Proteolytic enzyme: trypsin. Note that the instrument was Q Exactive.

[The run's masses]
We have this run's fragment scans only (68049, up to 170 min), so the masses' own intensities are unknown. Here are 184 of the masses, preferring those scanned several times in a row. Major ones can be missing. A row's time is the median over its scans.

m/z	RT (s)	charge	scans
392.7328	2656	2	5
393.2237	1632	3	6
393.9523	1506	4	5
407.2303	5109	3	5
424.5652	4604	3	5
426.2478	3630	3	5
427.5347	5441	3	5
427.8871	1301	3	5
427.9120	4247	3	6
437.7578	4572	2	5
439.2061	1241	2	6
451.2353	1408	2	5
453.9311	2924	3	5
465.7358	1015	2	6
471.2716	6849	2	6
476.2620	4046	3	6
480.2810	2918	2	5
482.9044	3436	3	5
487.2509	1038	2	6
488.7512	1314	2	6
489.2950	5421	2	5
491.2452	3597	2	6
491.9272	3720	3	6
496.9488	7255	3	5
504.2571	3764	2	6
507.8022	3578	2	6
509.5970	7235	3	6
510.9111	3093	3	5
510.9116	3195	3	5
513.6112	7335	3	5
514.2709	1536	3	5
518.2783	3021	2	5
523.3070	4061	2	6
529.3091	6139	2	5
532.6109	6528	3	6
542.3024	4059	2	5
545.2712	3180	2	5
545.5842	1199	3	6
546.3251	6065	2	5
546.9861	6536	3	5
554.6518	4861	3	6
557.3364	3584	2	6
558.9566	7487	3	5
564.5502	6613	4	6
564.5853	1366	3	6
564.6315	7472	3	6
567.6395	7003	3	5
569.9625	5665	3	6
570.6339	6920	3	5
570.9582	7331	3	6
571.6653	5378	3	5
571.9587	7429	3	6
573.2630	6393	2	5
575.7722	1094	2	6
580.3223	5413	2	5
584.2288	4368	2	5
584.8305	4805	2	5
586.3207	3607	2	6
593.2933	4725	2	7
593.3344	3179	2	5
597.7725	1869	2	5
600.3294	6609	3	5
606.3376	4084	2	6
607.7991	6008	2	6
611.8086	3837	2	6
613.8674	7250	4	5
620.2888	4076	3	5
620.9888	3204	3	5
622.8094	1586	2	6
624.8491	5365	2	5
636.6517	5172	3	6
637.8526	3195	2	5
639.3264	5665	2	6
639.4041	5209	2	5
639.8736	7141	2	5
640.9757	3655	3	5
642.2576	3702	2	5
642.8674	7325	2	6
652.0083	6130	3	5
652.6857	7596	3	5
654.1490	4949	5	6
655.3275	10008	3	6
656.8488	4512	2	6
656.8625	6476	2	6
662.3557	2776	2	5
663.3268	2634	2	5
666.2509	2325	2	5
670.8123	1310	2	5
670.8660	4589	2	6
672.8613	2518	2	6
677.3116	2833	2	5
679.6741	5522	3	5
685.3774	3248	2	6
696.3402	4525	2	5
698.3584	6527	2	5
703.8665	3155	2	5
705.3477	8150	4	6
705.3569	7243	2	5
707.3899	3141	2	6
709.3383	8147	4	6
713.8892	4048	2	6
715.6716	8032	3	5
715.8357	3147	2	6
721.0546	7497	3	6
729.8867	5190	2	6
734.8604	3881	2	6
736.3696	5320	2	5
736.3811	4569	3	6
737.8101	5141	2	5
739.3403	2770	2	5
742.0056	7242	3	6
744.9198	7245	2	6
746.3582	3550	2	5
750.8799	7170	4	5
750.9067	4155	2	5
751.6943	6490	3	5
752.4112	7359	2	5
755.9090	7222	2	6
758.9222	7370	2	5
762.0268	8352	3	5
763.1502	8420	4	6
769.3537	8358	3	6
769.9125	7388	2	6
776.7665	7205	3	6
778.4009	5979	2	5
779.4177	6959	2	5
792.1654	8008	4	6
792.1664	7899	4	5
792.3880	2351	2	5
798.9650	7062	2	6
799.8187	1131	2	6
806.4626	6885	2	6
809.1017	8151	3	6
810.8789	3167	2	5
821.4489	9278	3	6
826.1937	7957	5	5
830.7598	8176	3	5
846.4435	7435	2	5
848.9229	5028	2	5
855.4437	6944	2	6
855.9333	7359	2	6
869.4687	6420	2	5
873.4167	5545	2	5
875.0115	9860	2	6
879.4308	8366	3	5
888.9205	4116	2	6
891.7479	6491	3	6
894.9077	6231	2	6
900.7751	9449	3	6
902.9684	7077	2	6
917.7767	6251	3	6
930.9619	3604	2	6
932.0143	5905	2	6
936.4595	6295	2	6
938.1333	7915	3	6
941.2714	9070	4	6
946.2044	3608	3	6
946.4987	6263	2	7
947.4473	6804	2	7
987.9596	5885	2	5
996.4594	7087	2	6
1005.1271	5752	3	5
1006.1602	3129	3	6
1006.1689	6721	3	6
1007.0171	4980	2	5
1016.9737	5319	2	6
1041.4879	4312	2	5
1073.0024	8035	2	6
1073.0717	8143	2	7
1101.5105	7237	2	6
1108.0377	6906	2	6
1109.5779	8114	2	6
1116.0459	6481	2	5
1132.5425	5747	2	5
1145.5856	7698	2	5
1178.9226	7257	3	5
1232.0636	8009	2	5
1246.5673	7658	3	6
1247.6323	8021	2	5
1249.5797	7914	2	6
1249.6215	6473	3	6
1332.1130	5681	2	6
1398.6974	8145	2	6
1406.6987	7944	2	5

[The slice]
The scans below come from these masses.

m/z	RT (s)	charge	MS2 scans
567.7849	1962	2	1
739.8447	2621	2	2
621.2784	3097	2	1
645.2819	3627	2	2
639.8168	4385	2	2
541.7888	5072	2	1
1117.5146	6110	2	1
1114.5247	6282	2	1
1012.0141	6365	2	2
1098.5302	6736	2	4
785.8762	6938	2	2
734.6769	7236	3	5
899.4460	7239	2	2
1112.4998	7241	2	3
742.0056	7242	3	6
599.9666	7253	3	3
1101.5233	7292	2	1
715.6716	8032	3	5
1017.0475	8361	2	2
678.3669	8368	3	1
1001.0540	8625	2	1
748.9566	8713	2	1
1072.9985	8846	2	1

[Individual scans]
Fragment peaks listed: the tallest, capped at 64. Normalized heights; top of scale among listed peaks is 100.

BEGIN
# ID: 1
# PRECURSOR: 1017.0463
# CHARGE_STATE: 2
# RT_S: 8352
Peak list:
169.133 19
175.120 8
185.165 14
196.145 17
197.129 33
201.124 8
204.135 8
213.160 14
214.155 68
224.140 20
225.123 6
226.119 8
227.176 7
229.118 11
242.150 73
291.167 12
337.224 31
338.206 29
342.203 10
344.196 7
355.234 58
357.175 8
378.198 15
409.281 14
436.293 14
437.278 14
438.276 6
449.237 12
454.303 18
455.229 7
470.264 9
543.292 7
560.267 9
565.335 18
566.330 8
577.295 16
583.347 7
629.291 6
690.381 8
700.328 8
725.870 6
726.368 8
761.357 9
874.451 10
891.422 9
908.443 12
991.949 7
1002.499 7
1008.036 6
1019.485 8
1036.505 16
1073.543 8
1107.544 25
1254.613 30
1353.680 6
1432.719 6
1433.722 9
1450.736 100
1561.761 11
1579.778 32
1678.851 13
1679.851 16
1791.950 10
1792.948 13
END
Peak assignments: 204.135 y2 +GK; 291.167 y3 +S; 378.198 y4 +S; 449.237 y5 +A; 577.295 y6 +Q; 690.381 y7 +I; 908.443 y8 +W(diox); 1036.505 y9 +Q; 1107.544 y10 +A; 1254.613 y11 +F; 1353.680 y12 +V; 1450.736 y13 +P; 725.870 y13^2; 1579.778 y14 +E; 1678.851 y15 +V; 242.150 b2 +QI; 355.234 b3 +L; 454.303 b4 +V; 583.347 b5 +E; 560.267 y6-NH3; 891.422 y8-NH3; 1019.485 y9-NH3; 1432.719 y13-H2O; 1561.761 y14-H2O; 224.140 b2-H2O; 225.123 b2-NH3; 337.224 b3-H2O; 338.206 b3-NH3; 436.293 b4-H2O; 437.278 b4-NH3; 565.335 b5-H2O; 214.155 a2; 1008.036 precursor-H2O^2; 169.133 internal PV-CO; 185.165 internal LV-CO; 197.129 internal PV; 201.124 internal VE-CO; 213.160 internal LV; 227.176 internal IL; 229.118 internal VE; 342.203 internal LVE; 344.196 internal PVF; 543.292 internal PVFAQ; 761.357 internal PVFAQW(diox); 726.368 y13^2 isotope; 1433.722 y13-H2O isotope; 1679.851 y15 isotope
Possible peptides:
* QILVEPVFAQW(diox)IQASSGK, probable

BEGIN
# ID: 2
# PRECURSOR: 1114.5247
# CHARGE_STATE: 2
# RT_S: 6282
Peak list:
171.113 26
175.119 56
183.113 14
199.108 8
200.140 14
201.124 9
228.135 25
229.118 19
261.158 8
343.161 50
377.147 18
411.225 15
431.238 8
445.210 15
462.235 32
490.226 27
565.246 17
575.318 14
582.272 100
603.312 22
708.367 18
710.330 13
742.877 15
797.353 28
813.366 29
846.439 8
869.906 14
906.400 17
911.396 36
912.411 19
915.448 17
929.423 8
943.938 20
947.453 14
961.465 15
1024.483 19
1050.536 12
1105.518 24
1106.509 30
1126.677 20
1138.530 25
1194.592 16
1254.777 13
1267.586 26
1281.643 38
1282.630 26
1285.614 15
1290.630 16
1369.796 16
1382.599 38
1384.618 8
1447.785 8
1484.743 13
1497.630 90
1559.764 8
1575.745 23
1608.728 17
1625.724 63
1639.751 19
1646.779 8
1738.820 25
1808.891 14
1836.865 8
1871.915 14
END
Peak assignments: 175.119 y1 +R; 582.272 y4 +PFM(diox); 710.330 y5 +Q; 797.353 y6 +S; 911.396 y7 +N; 1024.483 y8 +I; 1138.530 y9 +N; 1267.586 y10 +E; 1382.599 y11 +D; 1497.630 y12 +D; 1625.724 y13 +K; 813.366 y13^2; 1738.820 y14 +L; 869.906 y14^2; 228.135 b3 +GGL; 343.161 b4 +D; 490.226 b5 +F; 603.312 b6 +L; 846.439 b8 +KD; 961.465 b9 +D; 1646.779 b15; 565.246 y4-NH3; 200.140 a3; 462.235 a5; 575.318 a6; 1105.518 precursor-H2O^2; 171.113 internal GL; 201.124 internal LD-CO; 229.118 internal LD; 261.158 internal FL
Possible peptides:
* GGLDFLKDDENINSQPFM(diox)R, probable

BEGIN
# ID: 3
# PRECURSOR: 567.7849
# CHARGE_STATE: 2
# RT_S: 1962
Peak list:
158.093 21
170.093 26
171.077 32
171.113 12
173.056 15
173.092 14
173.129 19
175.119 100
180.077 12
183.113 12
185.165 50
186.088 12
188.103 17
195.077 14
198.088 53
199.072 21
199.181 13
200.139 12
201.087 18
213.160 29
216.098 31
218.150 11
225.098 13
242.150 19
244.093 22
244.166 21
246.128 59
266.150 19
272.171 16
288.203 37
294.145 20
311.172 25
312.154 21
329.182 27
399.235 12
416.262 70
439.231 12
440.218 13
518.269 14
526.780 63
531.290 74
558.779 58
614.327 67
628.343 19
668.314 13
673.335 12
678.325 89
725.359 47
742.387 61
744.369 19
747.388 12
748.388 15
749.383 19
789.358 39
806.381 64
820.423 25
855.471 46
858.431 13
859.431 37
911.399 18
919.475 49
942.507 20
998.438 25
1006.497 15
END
Peak assignments: 175.119 y1 +R; 288.203 y2 +I; 416.262 y3 +Q; 531.290 y4 +D; 266.150 y4^2; 678.325 y5 +M(ox); 806.381 y6 +Q; 919.475 y7 +L; 1006.497 y8 +S; 216.098 b2 +QS; 329.182 b3 +L; 158.093 y1-NH3; 399.235 y3-NH3; 614.327 y5-CH4SO; 742.387 y6-CH4SO; 789.358 y6-NH3; 855.471 y7-CH4SO; 942.507 y8-CH4SO; 198.088 b2-H2O; 199.072 b2-NH3; 311.172 b3-H2O; 312.154 b3-NH3; 439.231 b4-H2O; 440.218 b4-NH3; 188.103 a2; 558.779 precursor-H2O^2; 242.150 internal LQ; 244.093 internal DQ
Possible peptides:
* QSLQM(ox)DQIR, secure

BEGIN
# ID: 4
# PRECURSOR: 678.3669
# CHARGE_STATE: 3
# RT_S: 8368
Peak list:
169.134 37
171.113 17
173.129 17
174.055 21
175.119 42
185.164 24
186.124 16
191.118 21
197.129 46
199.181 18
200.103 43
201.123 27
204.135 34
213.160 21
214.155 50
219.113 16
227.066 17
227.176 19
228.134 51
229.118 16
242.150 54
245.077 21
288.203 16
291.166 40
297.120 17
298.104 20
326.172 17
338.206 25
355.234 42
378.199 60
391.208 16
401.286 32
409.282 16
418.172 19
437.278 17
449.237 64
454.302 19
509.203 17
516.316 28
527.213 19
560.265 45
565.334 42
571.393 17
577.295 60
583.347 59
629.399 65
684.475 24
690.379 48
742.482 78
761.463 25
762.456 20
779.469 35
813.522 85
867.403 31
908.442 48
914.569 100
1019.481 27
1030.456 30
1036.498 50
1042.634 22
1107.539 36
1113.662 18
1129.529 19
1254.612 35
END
Same neutral mass as scan 1, at another charge and at about the same time. The peaks in common include scan 1's y4, y5, y6, y7, y8, y9, y10 and y11.
Peak assignments: 204.135 y2 +GK; 291.166 y3 +S; 378.199 y4 +S; 449.237 y5 +A; 577.295 y6 +Q; 690.379 y7 +I; 908.442 y8 +W(diox); 1036.498 y9 +Q; 1107.539 y10 +A; 1254.612 y11 +F; 242.150 b2 +QI; 355.234 b3 +L; 454.302 b4 +V; 583.347 b5 +E; 779.469 b7 +PV; 186.124 y2-H2O; 560.265 y6-NH3; 1019.481 y9-NH3; 338.206 b3-NH3; 437.278 b4-NH3; 565.334 b5-H2O; 761.463 b7-H2O; 214.155 a2; 169.134 internal PV-CO; 185.164 internal LV-CO; 191.118 internal FA-CO; 197.129 internal PV; 199.181 internal IL-CO; 200.103 internal AQ; 201.123 internal VE-CO; 213.160 internal LV; 219.113 internal FA; 227.176 internal IL; 229.118 internal VE; 326.172 internal VEP; 418.172 internal AQW(diox)
Possible peptides:
* QILVEPVFAQW(diox)IQASSGK, probable

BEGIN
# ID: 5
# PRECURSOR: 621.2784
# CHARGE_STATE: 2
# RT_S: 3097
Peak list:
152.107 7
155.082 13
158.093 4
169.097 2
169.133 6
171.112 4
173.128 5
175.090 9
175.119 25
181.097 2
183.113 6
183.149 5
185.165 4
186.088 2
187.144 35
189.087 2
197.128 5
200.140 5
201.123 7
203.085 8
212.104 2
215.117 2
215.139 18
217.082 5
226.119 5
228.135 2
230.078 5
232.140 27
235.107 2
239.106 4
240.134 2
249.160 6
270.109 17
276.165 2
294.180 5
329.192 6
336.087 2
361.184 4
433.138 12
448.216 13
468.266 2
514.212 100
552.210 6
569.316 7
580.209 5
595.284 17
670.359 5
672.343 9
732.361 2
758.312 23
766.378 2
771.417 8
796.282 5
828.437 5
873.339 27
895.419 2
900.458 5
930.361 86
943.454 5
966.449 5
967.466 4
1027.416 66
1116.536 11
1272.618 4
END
Peak assignments: 175.119 y1 +R; 232.140 y2 +G; 361.184 y3 +E; 448.216 y4 +S; 595.284 y5 +F; 758.312 y6 +M(diox); 873.339 y7 +D; 930.361 y8 +G; 1027.416 y9 +P; 514.212 y9^2; 215.139 b2 +LT; 158.093 y1-NH3; 215.117 y2-NH3; 197.128 b2-H2O; 294.180 b3-H2O; 187.144 a2; 155.082 internal PG; 189.087 internal SE-CO; 217.082 internal SE; 235.107 internal FS; 270.109 internal PGD; 336.087 internal GDM(diox); 433.138 internal PGDM(diox); 580.209 internal PGDM(diox)F
Possible peptides:
* LTPGDM(diox)FSEGR, probable

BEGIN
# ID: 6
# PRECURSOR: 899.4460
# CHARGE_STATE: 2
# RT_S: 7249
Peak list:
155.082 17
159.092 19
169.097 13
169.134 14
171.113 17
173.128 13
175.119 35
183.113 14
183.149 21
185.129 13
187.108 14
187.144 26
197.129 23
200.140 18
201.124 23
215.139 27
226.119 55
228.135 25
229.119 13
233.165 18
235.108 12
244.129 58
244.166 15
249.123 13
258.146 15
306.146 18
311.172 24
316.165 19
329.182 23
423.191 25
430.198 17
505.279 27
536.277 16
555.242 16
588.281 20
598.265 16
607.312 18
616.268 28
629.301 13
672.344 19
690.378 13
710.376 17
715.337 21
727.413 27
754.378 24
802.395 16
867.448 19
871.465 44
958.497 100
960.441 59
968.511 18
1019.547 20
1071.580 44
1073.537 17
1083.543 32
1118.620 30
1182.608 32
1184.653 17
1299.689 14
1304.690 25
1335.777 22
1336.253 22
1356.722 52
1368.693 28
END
Peak assignments: -
Possible peptides: no reliable match

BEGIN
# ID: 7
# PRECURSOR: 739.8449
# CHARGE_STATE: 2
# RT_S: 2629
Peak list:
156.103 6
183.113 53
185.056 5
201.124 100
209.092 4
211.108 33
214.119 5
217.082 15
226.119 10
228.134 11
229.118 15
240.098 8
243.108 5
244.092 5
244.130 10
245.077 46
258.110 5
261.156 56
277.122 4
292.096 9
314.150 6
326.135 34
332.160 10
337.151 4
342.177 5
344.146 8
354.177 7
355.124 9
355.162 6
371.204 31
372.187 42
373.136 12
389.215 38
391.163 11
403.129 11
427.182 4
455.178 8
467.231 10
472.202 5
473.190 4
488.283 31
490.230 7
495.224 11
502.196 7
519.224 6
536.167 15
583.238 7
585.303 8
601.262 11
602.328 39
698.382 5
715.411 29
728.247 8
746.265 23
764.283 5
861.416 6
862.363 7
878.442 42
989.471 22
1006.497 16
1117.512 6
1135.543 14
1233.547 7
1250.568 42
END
Peak assignments: 261.156 y2 +NK; 389.215 y3 +Q; 488.283 y4 +V; 602.328 y5 +N; 715.411 y6 +L; 878.442 y7 +M(diox); 1006.497 y8 +Q; 1135.543 y9 +E; 1250.568 y10 +D; 229.118 b2 +EV; 344.146 b3 +D; 473.190 b4 +E; 764.283 b6 +QM(diox); 244.130 y2-NH3; 371.204 y3-H2O; 372.187 y3-NH3; 585.303 y5-NH3; 698.382 y6-NH3; 861.416 y7-NH3; 989.471 y8-NH3; 1233.547 y10-NH3; 211.108 b2-H2O; 326.135 b3-H2O; 455.178 b4-H2O; 583.238 b5-H2O; 746.265 b6-H2O; 201.124 a2; 214.119 internal NV; 217.082 internal DE-CO; 228.134 internal LN; 240.098 internal EQ-H2O; 243.108 internal QN; 245.077 internal DE; 258.110 internal EQ; 277.122 internal M(diox)L; 292.096 internal QM(diox); 342.177 internal NVQ; 355.124 internal DEQ-H2O; 373.136 internal DEQ; 391.163 internal M(diox)LN; 472.202 internal VDEQ; 519.224 internal QM(diox)LN; 536.167 internal DEQM(diox)
Possible peptides:
* EVDEQM(diox)LNVQNK, favoured
* EVDEQM(diox)INVQNK, outside chance
I/L variants: identical fragment masses.

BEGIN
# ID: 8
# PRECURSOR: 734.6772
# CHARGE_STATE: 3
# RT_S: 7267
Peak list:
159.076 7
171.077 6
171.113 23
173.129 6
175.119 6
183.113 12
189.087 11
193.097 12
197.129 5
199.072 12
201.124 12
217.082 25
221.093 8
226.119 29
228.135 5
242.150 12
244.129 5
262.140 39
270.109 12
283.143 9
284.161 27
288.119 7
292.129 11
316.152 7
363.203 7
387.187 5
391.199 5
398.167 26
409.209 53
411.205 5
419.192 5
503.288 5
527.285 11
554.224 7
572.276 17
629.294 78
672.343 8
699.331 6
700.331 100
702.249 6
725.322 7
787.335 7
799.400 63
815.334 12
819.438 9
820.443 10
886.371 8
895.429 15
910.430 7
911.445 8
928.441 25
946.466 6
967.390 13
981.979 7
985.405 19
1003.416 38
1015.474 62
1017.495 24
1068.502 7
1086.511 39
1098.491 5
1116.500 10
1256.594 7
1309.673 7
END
Peak assignments: 262.140 y2 +DK; 409.209 y3 +F; 572.276 y4 +Y; 629.294 y5 +G; 700.331 y6 +A; 799.400 y7 +V; 928.441 y8 +E; 1015.474 y9 +S; 1086.511 y10 +A; 201.124 b2 +LS; 527.285 b5 +TPQ; 699.331 b7 +GD; 1003.416 b10 +C(cam)SG; 1116.500 b11 +L; 244.129 y2-H2O; 391.199 y3-H2O; 910.430 y8-H2O; 1068.502 y10-H2O; 183.113 b2-H2O; 284.161 b3-H2O; 985.405 b10-H2O; 1098.491 b11-H2O; 173.129 a2; 159.076 internal AS; 171.077 internal ST-H2O; 171.113 internal GL; 189.087 internal ST; 193.097 internal GY-CO; 199.072 internal SE-H2O; 217.082 internal SE; 221.093 internal GY; 226.119 internal PQ; 228.135 internal VAG; 242.150 internal GLA; 270.109 internal ASE-H2O; 283.143 internal PQG; 288.119 internal ASE; 292.129 internal AGY; 316.152 internal SEV; 387.187 internal ASEV; 398.167 internal PQGD
Possible peptides:
* LSTPQGDC(cam)SGLASEVAGYFDK, secure

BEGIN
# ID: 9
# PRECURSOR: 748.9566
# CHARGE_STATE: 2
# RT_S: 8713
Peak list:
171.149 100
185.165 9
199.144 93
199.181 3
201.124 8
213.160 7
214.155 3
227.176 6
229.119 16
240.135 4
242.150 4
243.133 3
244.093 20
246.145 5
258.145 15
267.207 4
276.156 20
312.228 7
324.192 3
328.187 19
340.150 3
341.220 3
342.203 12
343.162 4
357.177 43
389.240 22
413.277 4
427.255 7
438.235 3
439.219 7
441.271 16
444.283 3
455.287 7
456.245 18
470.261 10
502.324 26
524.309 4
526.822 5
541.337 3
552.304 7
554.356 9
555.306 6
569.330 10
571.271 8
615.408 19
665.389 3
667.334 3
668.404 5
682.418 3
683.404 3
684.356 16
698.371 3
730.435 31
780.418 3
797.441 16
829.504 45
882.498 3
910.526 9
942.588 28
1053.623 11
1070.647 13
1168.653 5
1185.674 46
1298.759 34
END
Peak assignments: 276.156 y2 +EK; 389.240 y3 +I; 502.324 y4 +L; 615.408 y5 +I; 730.435 y6 +D; 829.504 y7 +V; 942.588 y8 +L; 1070.647 y9 +Q; 1185.674 y10 +D; 1298.759 y11 +I; 199.144 b2 +VV; 312.228 b3 +I; 427.255 b4 +D; 668.404 b6 +QL; 882.498 b8 +VD; 258.145 y2-H2O; 1053.623 y9-NH3; 526.822 y9-H2O^2; 1168.653 y10-NH3; 171.149 a2; 185.165 internal VI-CO; 199.181 internal IL-CO; 201.124 internal ID-CO; 213.160 internal VI; 214.155 internal QL-CO; 227.176 internal IL; 229.119 internal ID; 242.150 internal QL; 243.133 internal IE; 244.093 internal DQ; 328.187 internal VID; 341.220 internal QLV; 342.203 internal DIL; 357.177 internal IDQ; 441.271 internal LVDI; 455.287 internal DILI; 456.245 internal VIDQ; 470.261 internal IDQL
Possible peptides:
* VVIDQLVDILIEK, secure

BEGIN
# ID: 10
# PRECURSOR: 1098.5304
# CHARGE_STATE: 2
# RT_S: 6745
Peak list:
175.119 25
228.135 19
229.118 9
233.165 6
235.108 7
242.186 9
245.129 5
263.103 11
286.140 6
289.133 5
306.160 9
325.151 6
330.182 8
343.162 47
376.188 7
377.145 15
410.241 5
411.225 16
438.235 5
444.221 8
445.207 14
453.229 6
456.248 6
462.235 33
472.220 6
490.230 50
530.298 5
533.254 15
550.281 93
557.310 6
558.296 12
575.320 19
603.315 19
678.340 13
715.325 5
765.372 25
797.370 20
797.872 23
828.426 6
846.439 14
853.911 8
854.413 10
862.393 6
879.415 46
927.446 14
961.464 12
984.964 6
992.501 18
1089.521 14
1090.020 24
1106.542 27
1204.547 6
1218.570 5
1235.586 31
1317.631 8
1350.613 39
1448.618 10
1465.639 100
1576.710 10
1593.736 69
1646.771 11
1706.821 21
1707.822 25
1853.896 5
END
Compared with scan 2, this peptide measures about 31.99 Da lighter. Recurring here: that scan's b3, b4, b5, b6, b8, b9, b15 and y1. Moved by the same mass: scan 2's y4 to 550.281, y5 to 678.340, y6 to 765.372, y7 to 879.415, y8 to 992.501.
Peak assignments: 175.119 y1 +R; 306.160 y2 +M; 453.229 y3 +F; 550.281 y4 +P; 678.340 y5 +Q; 765.372 y6 +S; 879.415 y7 +N; 992.501 y8 +I; 1106.542 y9 +N; 1235.586 y10 +E; 1350.613 y11 +D; 1465.639 y12 +D; 1593.736 y13 +K; 797.370 y13^2; 1706.821 y14 +L; 853.911 y14^2; 1853.896 y15 +F; 927.446 y15^2; 984.964 y16^2 +D; 228.135 b3 +GGL; 343.162 b4 +D; 490.230 b5 +F; 603.315 b6 +L; 846.439 b8 +KD; 961.464 b9 +D; 1204.547 b11 +EN; 1317.631 b12 +I; 1646.771 b15 +NSQ; 289.133 y2-NH3; 533.254 y4-NH3; 862.393 y7-NH3; 1218.570 y10-NH3; 1448.618 y12-NH3; 1576.710 y13-NH3; 325.151 b4-H2O; 472.220 b5-H2O; 828.426 b8-H2O; 462.235 a5; 575.320 a6; 1089.521 precursor-H2O^2; 1090.020 precursor-NH3^2; 229.118 internal LD; 235.108 internal DF-CO; 242.186 internal LK; 245.129 internal PF; 263.103 internal DF; 286.140 internal GLD; 376.188 internal LDF; 797.872 y13^2 isotope; 854.413 y14^2 isotope; 1707.822 y14 isotope
Possible peptides:
* GGLDFLKDDENINSQPFMR, secure

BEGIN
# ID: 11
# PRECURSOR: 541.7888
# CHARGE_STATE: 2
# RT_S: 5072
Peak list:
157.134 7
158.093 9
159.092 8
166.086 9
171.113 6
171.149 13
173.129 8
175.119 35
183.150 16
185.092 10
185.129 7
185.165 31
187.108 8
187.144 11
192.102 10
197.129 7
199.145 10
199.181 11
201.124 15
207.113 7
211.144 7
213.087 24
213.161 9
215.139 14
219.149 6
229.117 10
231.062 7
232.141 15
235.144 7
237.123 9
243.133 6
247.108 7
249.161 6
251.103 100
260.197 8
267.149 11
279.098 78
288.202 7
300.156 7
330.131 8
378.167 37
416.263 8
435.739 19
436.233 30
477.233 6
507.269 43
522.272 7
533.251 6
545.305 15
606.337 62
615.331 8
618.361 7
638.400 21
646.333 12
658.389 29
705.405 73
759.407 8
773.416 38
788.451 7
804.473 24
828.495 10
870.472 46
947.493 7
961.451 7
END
Peak assignments: 175.119 y1 +R; 232.141 y2 +G; 436.233 y4 +GF; 507.269 y5 +A; 606.337 y6 +V; 705.405 y7 +V; 804.473 y8 +V; 279.098 b2 +DY; 378.167 b3 +V; 477.233 b4 +V; 158.093 y1-NH3; 251.103 a2; 171.113 internal VA; 171.149 internal VV-CO; 199.145 internal VV
Possible peptides:
* DYVVVAGFGR, secure

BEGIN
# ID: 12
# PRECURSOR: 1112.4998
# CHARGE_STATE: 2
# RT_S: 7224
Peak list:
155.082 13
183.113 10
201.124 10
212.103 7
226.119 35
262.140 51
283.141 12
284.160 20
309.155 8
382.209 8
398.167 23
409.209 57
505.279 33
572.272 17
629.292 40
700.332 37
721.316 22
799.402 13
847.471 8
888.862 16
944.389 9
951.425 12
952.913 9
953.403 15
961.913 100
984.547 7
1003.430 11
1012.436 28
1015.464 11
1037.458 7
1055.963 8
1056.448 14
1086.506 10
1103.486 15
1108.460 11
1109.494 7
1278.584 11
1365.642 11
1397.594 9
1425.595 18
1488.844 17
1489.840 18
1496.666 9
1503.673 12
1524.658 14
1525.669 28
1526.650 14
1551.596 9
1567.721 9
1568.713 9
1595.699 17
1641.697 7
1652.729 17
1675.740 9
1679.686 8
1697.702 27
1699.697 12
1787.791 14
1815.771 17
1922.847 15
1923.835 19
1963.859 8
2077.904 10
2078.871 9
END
Relative to scan 8, the neutral mass is about 21.98 Da heavier. Shared peaks include that scan's y2, y3, y4, y5, y6, y7, y9 and y10. Shifted by that mass: that scan's b7 to 721.316.
Peak assignments: 262.140 y2 +DK; 409.209 y3 +F; 572.272 y4 +Y; 629.292 y5 +G; 700.332 y6 +A; 799.402 y7 +V; 1015.464 y9 +SE; 1086.506 y10 +A; 1503.673 y14; 1697.702 y16 +GD(na); 1922.847 y18 +PQ; 961.913 y18^2; 1012.436 y19^2 +T; 1055.963 y20^2 +S; 201.124 b2 +LS; 721.316 b7; 1425.595 b14; 1524.658 b15 +V; 1595.699 b16 +A; 1652.729 b17 +G; 1815.771 b18 +Y; 2077.904 b20 +FD; 1679.686 y16-H2O; 952.913 y18-H2O^2; 953.403 y18-NH3^2; 1003.430 y19-H2O^2; 183.113 b2-H2O; 284.160 b3-H2O; 1397.594 a14; 1496.666 a15; 1787.791 a18; 1103.486 precursor-H2O^2; 226.119 internal PQ; 283.141 internal PQG; 1923.835 y18 isotope
Possible peptides:
* LSTPQGDC(cam)SGLASEVAGYFDK plus a sodium ion in place of a proton (+21.982 Da), site not determined, probable

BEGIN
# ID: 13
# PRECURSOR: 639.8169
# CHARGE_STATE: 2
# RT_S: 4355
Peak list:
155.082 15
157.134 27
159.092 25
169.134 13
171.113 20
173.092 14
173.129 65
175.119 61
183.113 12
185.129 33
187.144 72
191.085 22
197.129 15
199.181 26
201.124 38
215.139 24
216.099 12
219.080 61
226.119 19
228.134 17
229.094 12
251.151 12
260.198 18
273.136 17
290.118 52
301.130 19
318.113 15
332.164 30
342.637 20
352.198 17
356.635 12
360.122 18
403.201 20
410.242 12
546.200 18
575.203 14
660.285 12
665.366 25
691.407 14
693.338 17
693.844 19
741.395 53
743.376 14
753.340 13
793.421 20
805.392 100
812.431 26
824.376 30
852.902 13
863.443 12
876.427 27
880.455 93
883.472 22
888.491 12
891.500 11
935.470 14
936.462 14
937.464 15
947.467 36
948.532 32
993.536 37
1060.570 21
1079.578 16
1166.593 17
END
Peak assignments: 260.198 y2 +IK; 805.392 y6; 876.427 y7 +A; 947.467 y8 +A; 185.129 b2 +LA; 332.164 b3 +M(ox); 403.201 b4 +A; 741.395 y6-CH4SO; 812.431 y7-CH4SO; 883.472 y8-CH4SO; 410.242 b5-CH4SO; 157.134 a2; 159.092 imm. W
Possible peptides:
* LAM(ox)AAPDM(ox)WIK, secure

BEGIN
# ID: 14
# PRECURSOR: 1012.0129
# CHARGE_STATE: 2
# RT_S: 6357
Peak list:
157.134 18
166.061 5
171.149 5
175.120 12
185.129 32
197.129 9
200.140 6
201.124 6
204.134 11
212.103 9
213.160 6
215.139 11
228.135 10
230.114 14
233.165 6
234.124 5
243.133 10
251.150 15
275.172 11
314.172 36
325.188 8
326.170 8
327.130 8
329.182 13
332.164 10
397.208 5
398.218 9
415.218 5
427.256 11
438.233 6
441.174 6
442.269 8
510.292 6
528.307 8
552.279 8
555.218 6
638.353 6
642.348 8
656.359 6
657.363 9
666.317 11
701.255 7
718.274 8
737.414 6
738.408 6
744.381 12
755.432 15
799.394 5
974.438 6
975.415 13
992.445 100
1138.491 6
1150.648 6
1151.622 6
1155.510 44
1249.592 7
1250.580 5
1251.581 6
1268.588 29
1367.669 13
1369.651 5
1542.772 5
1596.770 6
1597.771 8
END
Peak assignments: 204.134 y2 +GK; 275.172 y3 +A; 438.233 y4 +Y; 552.279 y5 +N; 666.317 y6 +N; 992.445 y9 +PND; 1155.510 y10 +Y; 1268.588 y11 +L; 1367.669 y12 +V; 1596.770 y14 +TQ; 185.129 b2 +AL; 314.172 b3 +E; 427.256 b4 +I; 528.307 b5 +T; 656.359 b6 +Q; 755.432 b7 +V; 974.438 y9-H2O; 975.415 y9-NH3; 1138.491 y10-NH3; 1250.580 y11-H2O; 510.292 b5-H2O; 638.353 b6-H2O; 737.414 b7-H2O; 738.408 b7-NH3; 157.134 a2; 197.129 internal IT-H2O; 200.140 internal QV-CO; 212.103 internal PN; 213.160 internal VL; 215.139 internal IT; 228.135 internal QV; 230.114 internal TQ; 243.133 internal LE; 327.130 internal PND; 329.182 internal TQV; 441.174 internal PNDN; 442.269 internal ITQV; 555.218 internal PNDNN; 1251.581 y11-H2O isotope; 1597.771 y14 isotope
Possible peptides:
* ALEITQVLYPNDNNYAGK, secure

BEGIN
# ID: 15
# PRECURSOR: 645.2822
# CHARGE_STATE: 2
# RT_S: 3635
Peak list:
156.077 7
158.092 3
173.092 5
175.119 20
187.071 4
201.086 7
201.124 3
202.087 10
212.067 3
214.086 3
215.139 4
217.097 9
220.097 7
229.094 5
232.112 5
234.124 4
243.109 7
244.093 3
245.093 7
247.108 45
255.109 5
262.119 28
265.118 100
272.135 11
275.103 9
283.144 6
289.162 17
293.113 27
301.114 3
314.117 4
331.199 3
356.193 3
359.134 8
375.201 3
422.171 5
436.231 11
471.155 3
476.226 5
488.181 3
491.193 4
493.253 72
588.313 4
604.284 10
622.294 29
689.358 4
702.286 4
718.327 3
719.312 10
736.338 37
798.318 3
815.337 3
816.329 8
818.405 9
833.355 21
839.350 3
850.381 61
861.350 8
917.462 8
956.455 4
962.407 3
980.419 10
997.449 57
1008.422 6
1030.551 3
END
Peak assignments: 175.119 y1 +R; 289.162 y2 +N; 436.231 y3 +F; 493.253 y4 +G; 622.294 y5 +E; 736.338 y6 +N; 850.381 y7 +N; 997.449 y8 +F; 293.113 b2 +EY; 158.092 y1-NH3; 272.135 y2-NH3; 476.226 y4-NH3; 604.284 y5-H2O; 718.327 y6-H2O; 719.312 y6-NH3; 833.355 y7-NH3; 980.419 y8-NH3; 275.103 b2-H2O; 422.171 b3-H2O; 265.118 a2; 187.071 internal EG; 229.094 internal NN; 234.124 internal FN-CO; 244.093 internal NE; 262.119 internal FN; 301.114 internal NEG
Possible peptides:
* EYFNNEGFNR, secure

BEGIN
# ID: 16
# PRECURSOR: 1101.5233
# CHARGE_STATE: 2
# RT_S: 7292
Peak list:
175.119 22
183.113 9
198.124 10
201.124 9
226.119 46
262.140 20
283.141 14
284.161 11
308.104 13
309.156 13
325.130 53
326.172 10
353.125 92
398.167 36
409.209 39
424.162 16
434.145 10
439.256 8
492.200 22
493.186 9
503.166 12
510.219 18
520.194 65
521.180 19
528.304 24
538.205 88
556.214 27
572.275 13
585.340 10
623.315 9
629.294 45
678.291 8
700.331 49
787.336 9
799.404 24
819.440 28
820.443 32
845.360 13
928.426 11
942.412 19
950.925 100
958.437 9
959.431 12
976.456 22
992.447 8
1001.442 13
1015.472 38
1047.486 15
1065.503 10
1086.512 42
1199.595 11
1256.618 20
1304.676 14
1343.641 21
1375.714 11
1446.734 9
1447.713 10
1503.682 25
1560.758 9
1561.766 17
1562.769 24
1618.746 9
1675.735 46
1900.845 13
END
Same neutral mass as scan 8, at another charge and at about the same time. The peaks in common include that scan's y2, y3, y4, y5, y6, y7, y9 and y10.
Peak assignments: 262.140 y2 +DK; 409.209 y3 +F; 572.275 y4 +Y; 629.294 y5 +G; 700.331 y6 +A; 799.404 y7 +V; 1015.472 y9 +SE; 1086.512 y10 +A; 1199.595 y11 +L; 1256.618 y12 +G; 1343.641 y13 +S; 1503.682 y14 +C(cam); 1675.735 y16 +GD; 1900.845 y18 +PQ; 950.925 y18^2; 1001.442 y19^2 +T; 201.124 b2 +LS; 942.412 y18-NH3^2; 992.447 y19-H2O^2; 183.113 b2-H2O; 284.161 b3-H2O; 283.141 internal PQG; 398.167 internal PQGD
Possible peptides:
* LSTPQGDC(cam)SGLASEVAGYFDK, probable

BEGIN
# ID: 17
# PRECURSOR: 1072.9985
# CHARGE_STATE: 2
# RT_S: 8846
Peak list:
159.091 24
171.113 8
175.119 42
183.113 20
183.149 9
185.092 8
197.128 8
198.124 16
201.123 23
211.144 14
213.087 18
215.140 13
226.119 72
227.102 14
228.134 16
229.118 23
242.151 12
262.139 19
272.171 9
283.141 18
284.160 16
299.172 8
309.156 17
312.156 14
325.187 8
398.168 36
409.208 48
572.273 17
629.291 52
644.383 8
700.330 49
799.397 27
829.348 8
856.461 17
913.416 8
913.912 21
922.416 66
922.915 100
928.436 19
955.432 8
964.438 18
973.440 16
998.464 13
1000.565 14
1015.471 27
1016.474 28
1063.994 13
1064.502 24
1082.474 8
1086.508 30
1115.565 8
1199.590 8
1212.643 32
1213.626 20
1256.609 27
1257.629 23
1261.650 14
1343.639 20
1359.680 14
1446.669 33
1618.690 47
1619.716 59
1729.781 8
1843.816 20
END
Relative to scan 8, the neutral mass is about 57.03 Da lighter. The peaks in common include that scan's y3, y4, y5, y6, y7, y8, y9 and y10.
Peak assignments: 262.139 y2 +DK; 409.208 y3 +F; 572.273 y4 +Y; 629.291 y5 +G; 700.330 y6 +A; 799.397 y7 +V; 928.436 y8 +E; 1015.471 y9 +S; 1086.508 y10 +A; 1199.590 y11 +L; 1256.609 y12 +G; 1343.639 y13 +S; 1446.669 y14 +C; 1618.690 y16 +GD; 1843.816 y18 +PQ; 922.416 y18^2; 201.123 b2 +LS; 183.113 b2-H2O; 284.160 b3-H2O; 1063.994 precursor-H2O^2; 171.113 internal GL; 198.124 internal PQ-CO; 226.119 internal PQ; 228.134 internal VAG; 229.118 internal EV; 242.151 internal GLA; 283.141 internal PQG; 398.168 internal PQGD; 922.915 y18^2 isotope; 1016.474 y9 isotope; 1064.502 precursor-H2O^2 isotope
Possible peptides:
* LSTPQGDCSGLASEVAGYFDK, secure

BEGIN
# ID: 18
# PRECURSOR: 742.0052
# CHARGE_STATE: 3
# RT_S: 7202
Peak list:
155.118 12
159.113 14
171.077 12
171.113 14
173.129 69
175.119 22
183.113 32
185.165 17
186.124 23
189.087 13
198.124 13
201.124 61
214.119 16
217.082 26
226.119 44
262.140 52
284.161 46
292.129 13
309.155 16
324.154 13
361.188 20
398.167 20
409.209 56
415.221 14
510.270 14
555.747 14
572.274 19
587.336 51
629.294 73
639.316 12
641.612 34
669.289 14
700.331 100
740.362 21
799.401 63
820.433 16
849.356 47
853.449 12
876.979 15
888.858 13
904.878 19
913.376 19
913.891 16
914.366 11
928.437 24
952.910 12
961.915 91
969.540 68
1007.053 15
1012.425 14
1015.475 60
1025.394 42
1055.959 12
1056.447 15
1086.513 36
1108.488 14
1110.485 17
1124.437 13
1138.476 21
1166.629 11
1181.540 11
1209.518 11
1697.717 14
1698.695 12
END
Peak assignments: -
Possible peptides: not identified

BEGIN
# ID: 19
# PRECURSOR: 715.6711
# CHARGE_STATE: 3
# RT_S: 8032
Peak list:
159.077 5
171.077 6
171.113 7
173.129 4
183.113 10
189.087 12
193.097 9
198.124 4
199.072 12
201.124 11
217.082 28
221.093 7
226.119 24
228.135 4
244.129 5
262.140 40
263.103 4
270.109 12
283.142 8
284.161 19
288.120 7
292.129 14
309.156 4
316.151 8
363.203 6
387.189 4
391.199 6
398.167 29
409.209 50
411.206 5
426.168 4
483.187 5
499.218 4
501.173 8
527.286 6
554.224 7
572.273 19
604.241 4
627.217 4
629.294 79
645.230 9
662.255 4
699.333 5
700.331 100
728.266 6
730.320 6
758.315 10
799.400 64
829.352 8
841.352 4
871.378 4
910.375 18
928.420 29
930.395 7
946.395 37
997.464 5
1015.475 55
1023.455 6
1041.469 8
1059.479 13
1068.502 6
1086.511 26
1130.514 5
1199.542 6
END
The same neutral mass as scan 17, in a different charge state, but 14 min earlier. Recurring here: that scan's y2, y3, y4, y5, y6, y7, y9 and y10.
Peak assignments: 262.140 y2 +DK; 409.209 y3 +F; 572.273 y4 +Y; 629.294 y5 +G; 700.331 y6 +A; 799.400 y7 +V; 1015.475 y9 +SE; 1086.511 y10 +A; 201.124 b2 +LS; 527.286 b5 +TPQ; 699.333 b7 +GD; 946.395 b10 +CSG; 1059.479 b11 +L; 1130.514 b12 +A; 244.129 y2-H2O; 391.199 y3-H2O; 997.464 y9-H2O; 1068.502 y10-H2O; 183.113 b2-H2O; 284.161 b3-H2O; 1041.469 b11-H2O; 1199.542 b13-H2O; 173.129 a2; 159.077 internal AS; 171.077 internal ST-H2O; 171.113 internal GL; 189.087 internal ST; 193.097 internal GY-CO; 198.124 internal PQ-CO; 199.072 internal SE-H2O; 217.082 internal SE; 221.093 internal GY; 226.119 internal PQ; 228.135 internal VAG; 263.103 internal FD; 270.109 internal ASE-H2O; 283.142 internal PQG; 288.120 internal ASE; 292.129 internal AGY; 316.151 internal SEV; 387.189 internal ASEV; 398.167 internal PQGD; 426.168 internal YFD; 483.187 internal GYFD; 501.173 internal PQGDC
Possible peptides:
* LSTPQGDCSGLASEVAGYFDK, secure

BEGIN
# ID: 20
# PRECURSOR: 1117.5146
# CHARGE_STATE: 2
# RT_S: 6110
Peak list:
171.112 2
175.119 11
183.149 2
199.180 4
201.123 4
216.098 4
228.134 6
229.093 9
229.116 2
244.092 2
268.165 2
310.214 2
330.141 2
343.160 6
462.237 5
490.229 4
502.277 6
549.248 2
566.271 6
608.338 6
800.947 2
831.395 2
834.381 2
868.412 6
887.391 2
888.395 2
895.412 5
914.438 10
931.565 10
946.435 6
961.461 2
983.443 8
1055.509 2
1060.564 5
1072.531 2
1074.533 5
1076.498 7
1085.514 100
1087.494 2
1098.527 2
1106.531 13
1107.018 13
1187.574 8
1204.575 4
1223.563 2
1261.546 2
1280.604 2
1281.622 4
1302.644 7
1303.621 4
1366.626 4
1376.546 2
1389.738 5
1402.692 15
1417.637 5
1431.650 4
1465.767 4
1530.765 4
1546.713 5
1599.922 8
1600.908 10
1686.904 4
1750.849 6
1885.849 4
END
Peak assignments: 175.119 y1 +R; 566.271 y4 +PFM(ox); 895.412 y7 +NSQ; 1366.626 y11; 946.435 y15^2; 228.134 b3 +GGL; 343.160 b4 +D; 490.229 b5 +F; 868.412 b8 +LKD(na); 983.443 b9 +D; 502.277 y4-CH4SO; 549.248 y4-NH3; 1187.574 y10-CH4SO; 914.438 y15-CH4SO^2; 462.237 a5; 1085.514 precursor-CH4SO^2
Possible peptides:
* GGLDFLKDDENINSQPFM(ox)R with a sodium ion in place of a proton (+21.982 Da) (unlocalised), uncertain

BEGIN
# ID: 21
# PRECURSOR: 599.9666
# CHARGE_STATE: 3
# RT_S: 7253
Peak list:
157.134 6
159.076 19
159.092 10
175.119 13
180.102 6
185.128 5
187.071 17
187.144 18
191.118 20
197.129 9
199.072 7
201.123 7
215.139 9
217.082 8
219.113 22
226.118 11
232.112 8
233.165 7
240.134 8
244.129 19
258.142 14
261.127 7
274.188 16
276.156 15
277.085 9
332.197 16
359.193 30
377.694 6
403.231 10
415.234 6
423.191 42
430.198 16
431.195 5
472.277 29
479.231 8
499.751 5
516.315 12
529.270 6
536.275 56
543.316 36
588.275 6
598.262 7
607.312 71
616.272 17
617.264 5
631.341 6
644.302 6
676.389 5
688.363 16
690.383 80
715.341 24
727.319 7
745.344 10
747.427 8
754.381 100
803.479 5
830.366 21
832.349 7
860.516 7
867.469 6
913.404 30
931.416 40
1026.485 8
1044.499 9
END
Peak assignments: -
Possible peptides: unknown

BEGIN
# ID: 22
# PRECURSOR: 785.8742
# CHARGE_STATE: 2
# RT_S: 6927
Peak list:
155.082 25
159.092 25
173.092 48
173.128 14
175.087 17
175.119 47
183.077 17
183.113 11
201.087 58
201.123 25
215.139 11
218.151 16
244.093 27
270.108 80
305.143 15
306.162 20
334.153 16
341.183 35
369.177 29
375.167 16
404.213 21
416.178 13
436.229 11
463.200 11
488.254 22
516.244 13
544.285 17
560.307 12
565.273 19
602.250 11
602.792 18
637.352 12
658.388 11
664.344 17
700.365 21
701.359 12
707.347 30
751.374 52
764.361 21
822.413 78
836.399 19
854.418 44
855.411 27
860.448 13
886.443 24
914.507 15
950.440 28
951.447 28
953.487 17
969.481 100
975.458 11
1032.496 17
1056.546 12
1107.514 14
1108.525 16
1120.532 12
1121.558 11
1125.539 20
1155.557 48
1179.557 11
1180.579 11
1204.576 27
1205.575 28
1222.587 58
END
Peak assignments: 175.119 y1 +R; 436.229 y3 +NF; 565.273 y4 +E; 664.344 y5 +V; 751.374 y6 +S; 822.413 y7 +A; 969.481 y8 +F; 1155.557 y9 +W; 173.092 b2 +AT; 416.178 b4 +DQ; 155.082 b2-H2O; 270.108 b3-H2O; 159.092 imm. W
Possible peptides:
* ATDQWFASVENFR, secure

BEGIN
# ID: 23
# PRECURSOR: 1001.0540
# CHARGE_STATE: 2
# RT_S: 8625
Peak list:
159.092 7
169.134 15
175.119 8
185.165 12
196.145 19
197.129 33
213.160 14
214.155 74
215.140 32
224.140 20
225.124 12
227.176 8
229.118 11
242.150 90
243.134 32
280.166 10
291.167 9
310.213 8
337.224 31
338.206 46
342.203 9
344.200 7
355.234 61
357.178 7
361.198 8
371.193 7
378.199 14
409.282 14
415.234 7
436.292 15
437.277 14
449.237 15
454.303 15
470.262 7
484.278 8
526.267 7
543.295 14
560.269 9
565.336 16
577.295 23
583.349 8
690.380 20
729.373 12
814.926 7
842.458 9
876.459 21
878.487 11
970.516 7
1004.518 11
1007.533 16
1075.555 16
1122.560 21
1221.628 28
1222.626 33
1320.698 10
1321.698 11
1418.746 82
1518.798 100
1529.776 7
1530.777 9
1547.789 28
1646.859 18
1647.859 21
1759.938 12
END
Against scan 1, the neutral mass is about 31.98 Da lighter. Shared peaks include scan 1's b3, b4, b5, y3, y4, y5, y6 and y7. Moved by the same mass: scan 1's y8 to 876.459, y9 to 1004.518, y10 to 1075.555, y11 to 1222.626, y12 to 1321.698.
Peak assignments: 291.167 y3 +SGK; 378.199 y4 +S; 449.237 y5 +A; 577.295 y6 +Q; 690.380 y7 +I; 876.459 y8 +W; 1004.518 y9 +Q; 1075.555 y10 +A; 1222.626 y11 +F; 1321.698 y12 +V; 1418.746 y13 +P; 1547.789 y14 +E; 1646.859 y15 +V; 1759.938 y16 +L; 242.150 b2 +QI; 355.234 b3 +L; 454.303 b4 +V; 583.349 b5 +E; 560.269 y6-NH3; 1529.776 y14-H2O; 814.926 y15-H2O^2; 224.140 b2-H2O; 225.124 b2-NH3; 337.224 b3-H2O; 338.206 b3-NH3; 436.292 b4-H2O; 437.277 b4-NH3; 565.336 b5-H2O; 214.155 a2; 169.134 internal PV-CO; 185.165 internal LV-CO; 197.129 internal PV; 213.160 internal LV; 227.176 internal IL; 229.118 internal VE; 342.203 internal LVE; 344.200 internal PVF; 415.234 internal PVFA; 543.295 internal PVFAQ; 729.373 internal PVFAQW; 159.092 imm. W; 1530.777 y14-H2O isotope; 1647.859 y15 isotope
Possible peptides:
* QILVEPVFAQWIQASSGK, secure

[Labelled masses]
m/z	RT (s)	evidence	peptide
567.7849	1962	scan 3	QSLQM(ox)DQIR
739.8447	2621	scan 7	EVDEQM(diox)LNVQNK (I or L uncertain)
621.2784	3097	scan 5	LTPGDM(diox)FSEGR
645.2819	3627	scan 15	EYFNNEGFNR
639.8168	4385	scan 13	LAM(ox)AAPDM(ox)WIK
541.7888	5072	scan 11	DYVVVAGFGR
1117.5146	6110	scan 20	GGLDFLKDDENINSQPFM(ox)R with a sodium ion in place of a proton (+21.982 Da); the site is not settled (only a guess)
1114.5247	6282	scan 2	GGLDFLKDDENINSQPFM(diox)R
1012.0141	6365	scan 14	ALEITQVLYPNDNNYAGK
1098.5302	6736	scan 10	GGLDFLKDDENINSQPFMR
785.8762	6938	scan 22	ATDQWFASVENFR
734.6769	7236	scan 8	LSTPQGDC(cam)SGLASEVAGYFDK
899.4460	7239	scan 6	unknown
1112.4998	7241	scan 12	LSTPQGDC(cam)SGLASEVAGYFDK and a sodium ion in place of a proton (+21.982 Da), position not fixed by the fragments
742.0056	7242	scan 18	unknown
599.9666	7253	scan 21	unknown
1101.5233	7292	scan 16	LSTPQGDC(cam)SGLASEVAGYFDK
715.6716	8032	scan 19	LSTPQGDCSGLASEVAGYFDK
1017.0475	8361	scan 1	QILVEPVFAQW(diox)IQASSGK
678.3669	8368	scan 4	QILVEPVFAQW(diox)IQASSGK
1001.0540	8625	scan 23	QILVEPVFAQWIQASSGK
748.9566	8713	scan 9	VVIDQLVDILIEK
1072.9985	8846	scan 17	LSTPQGDCSGLASEVAGYFDK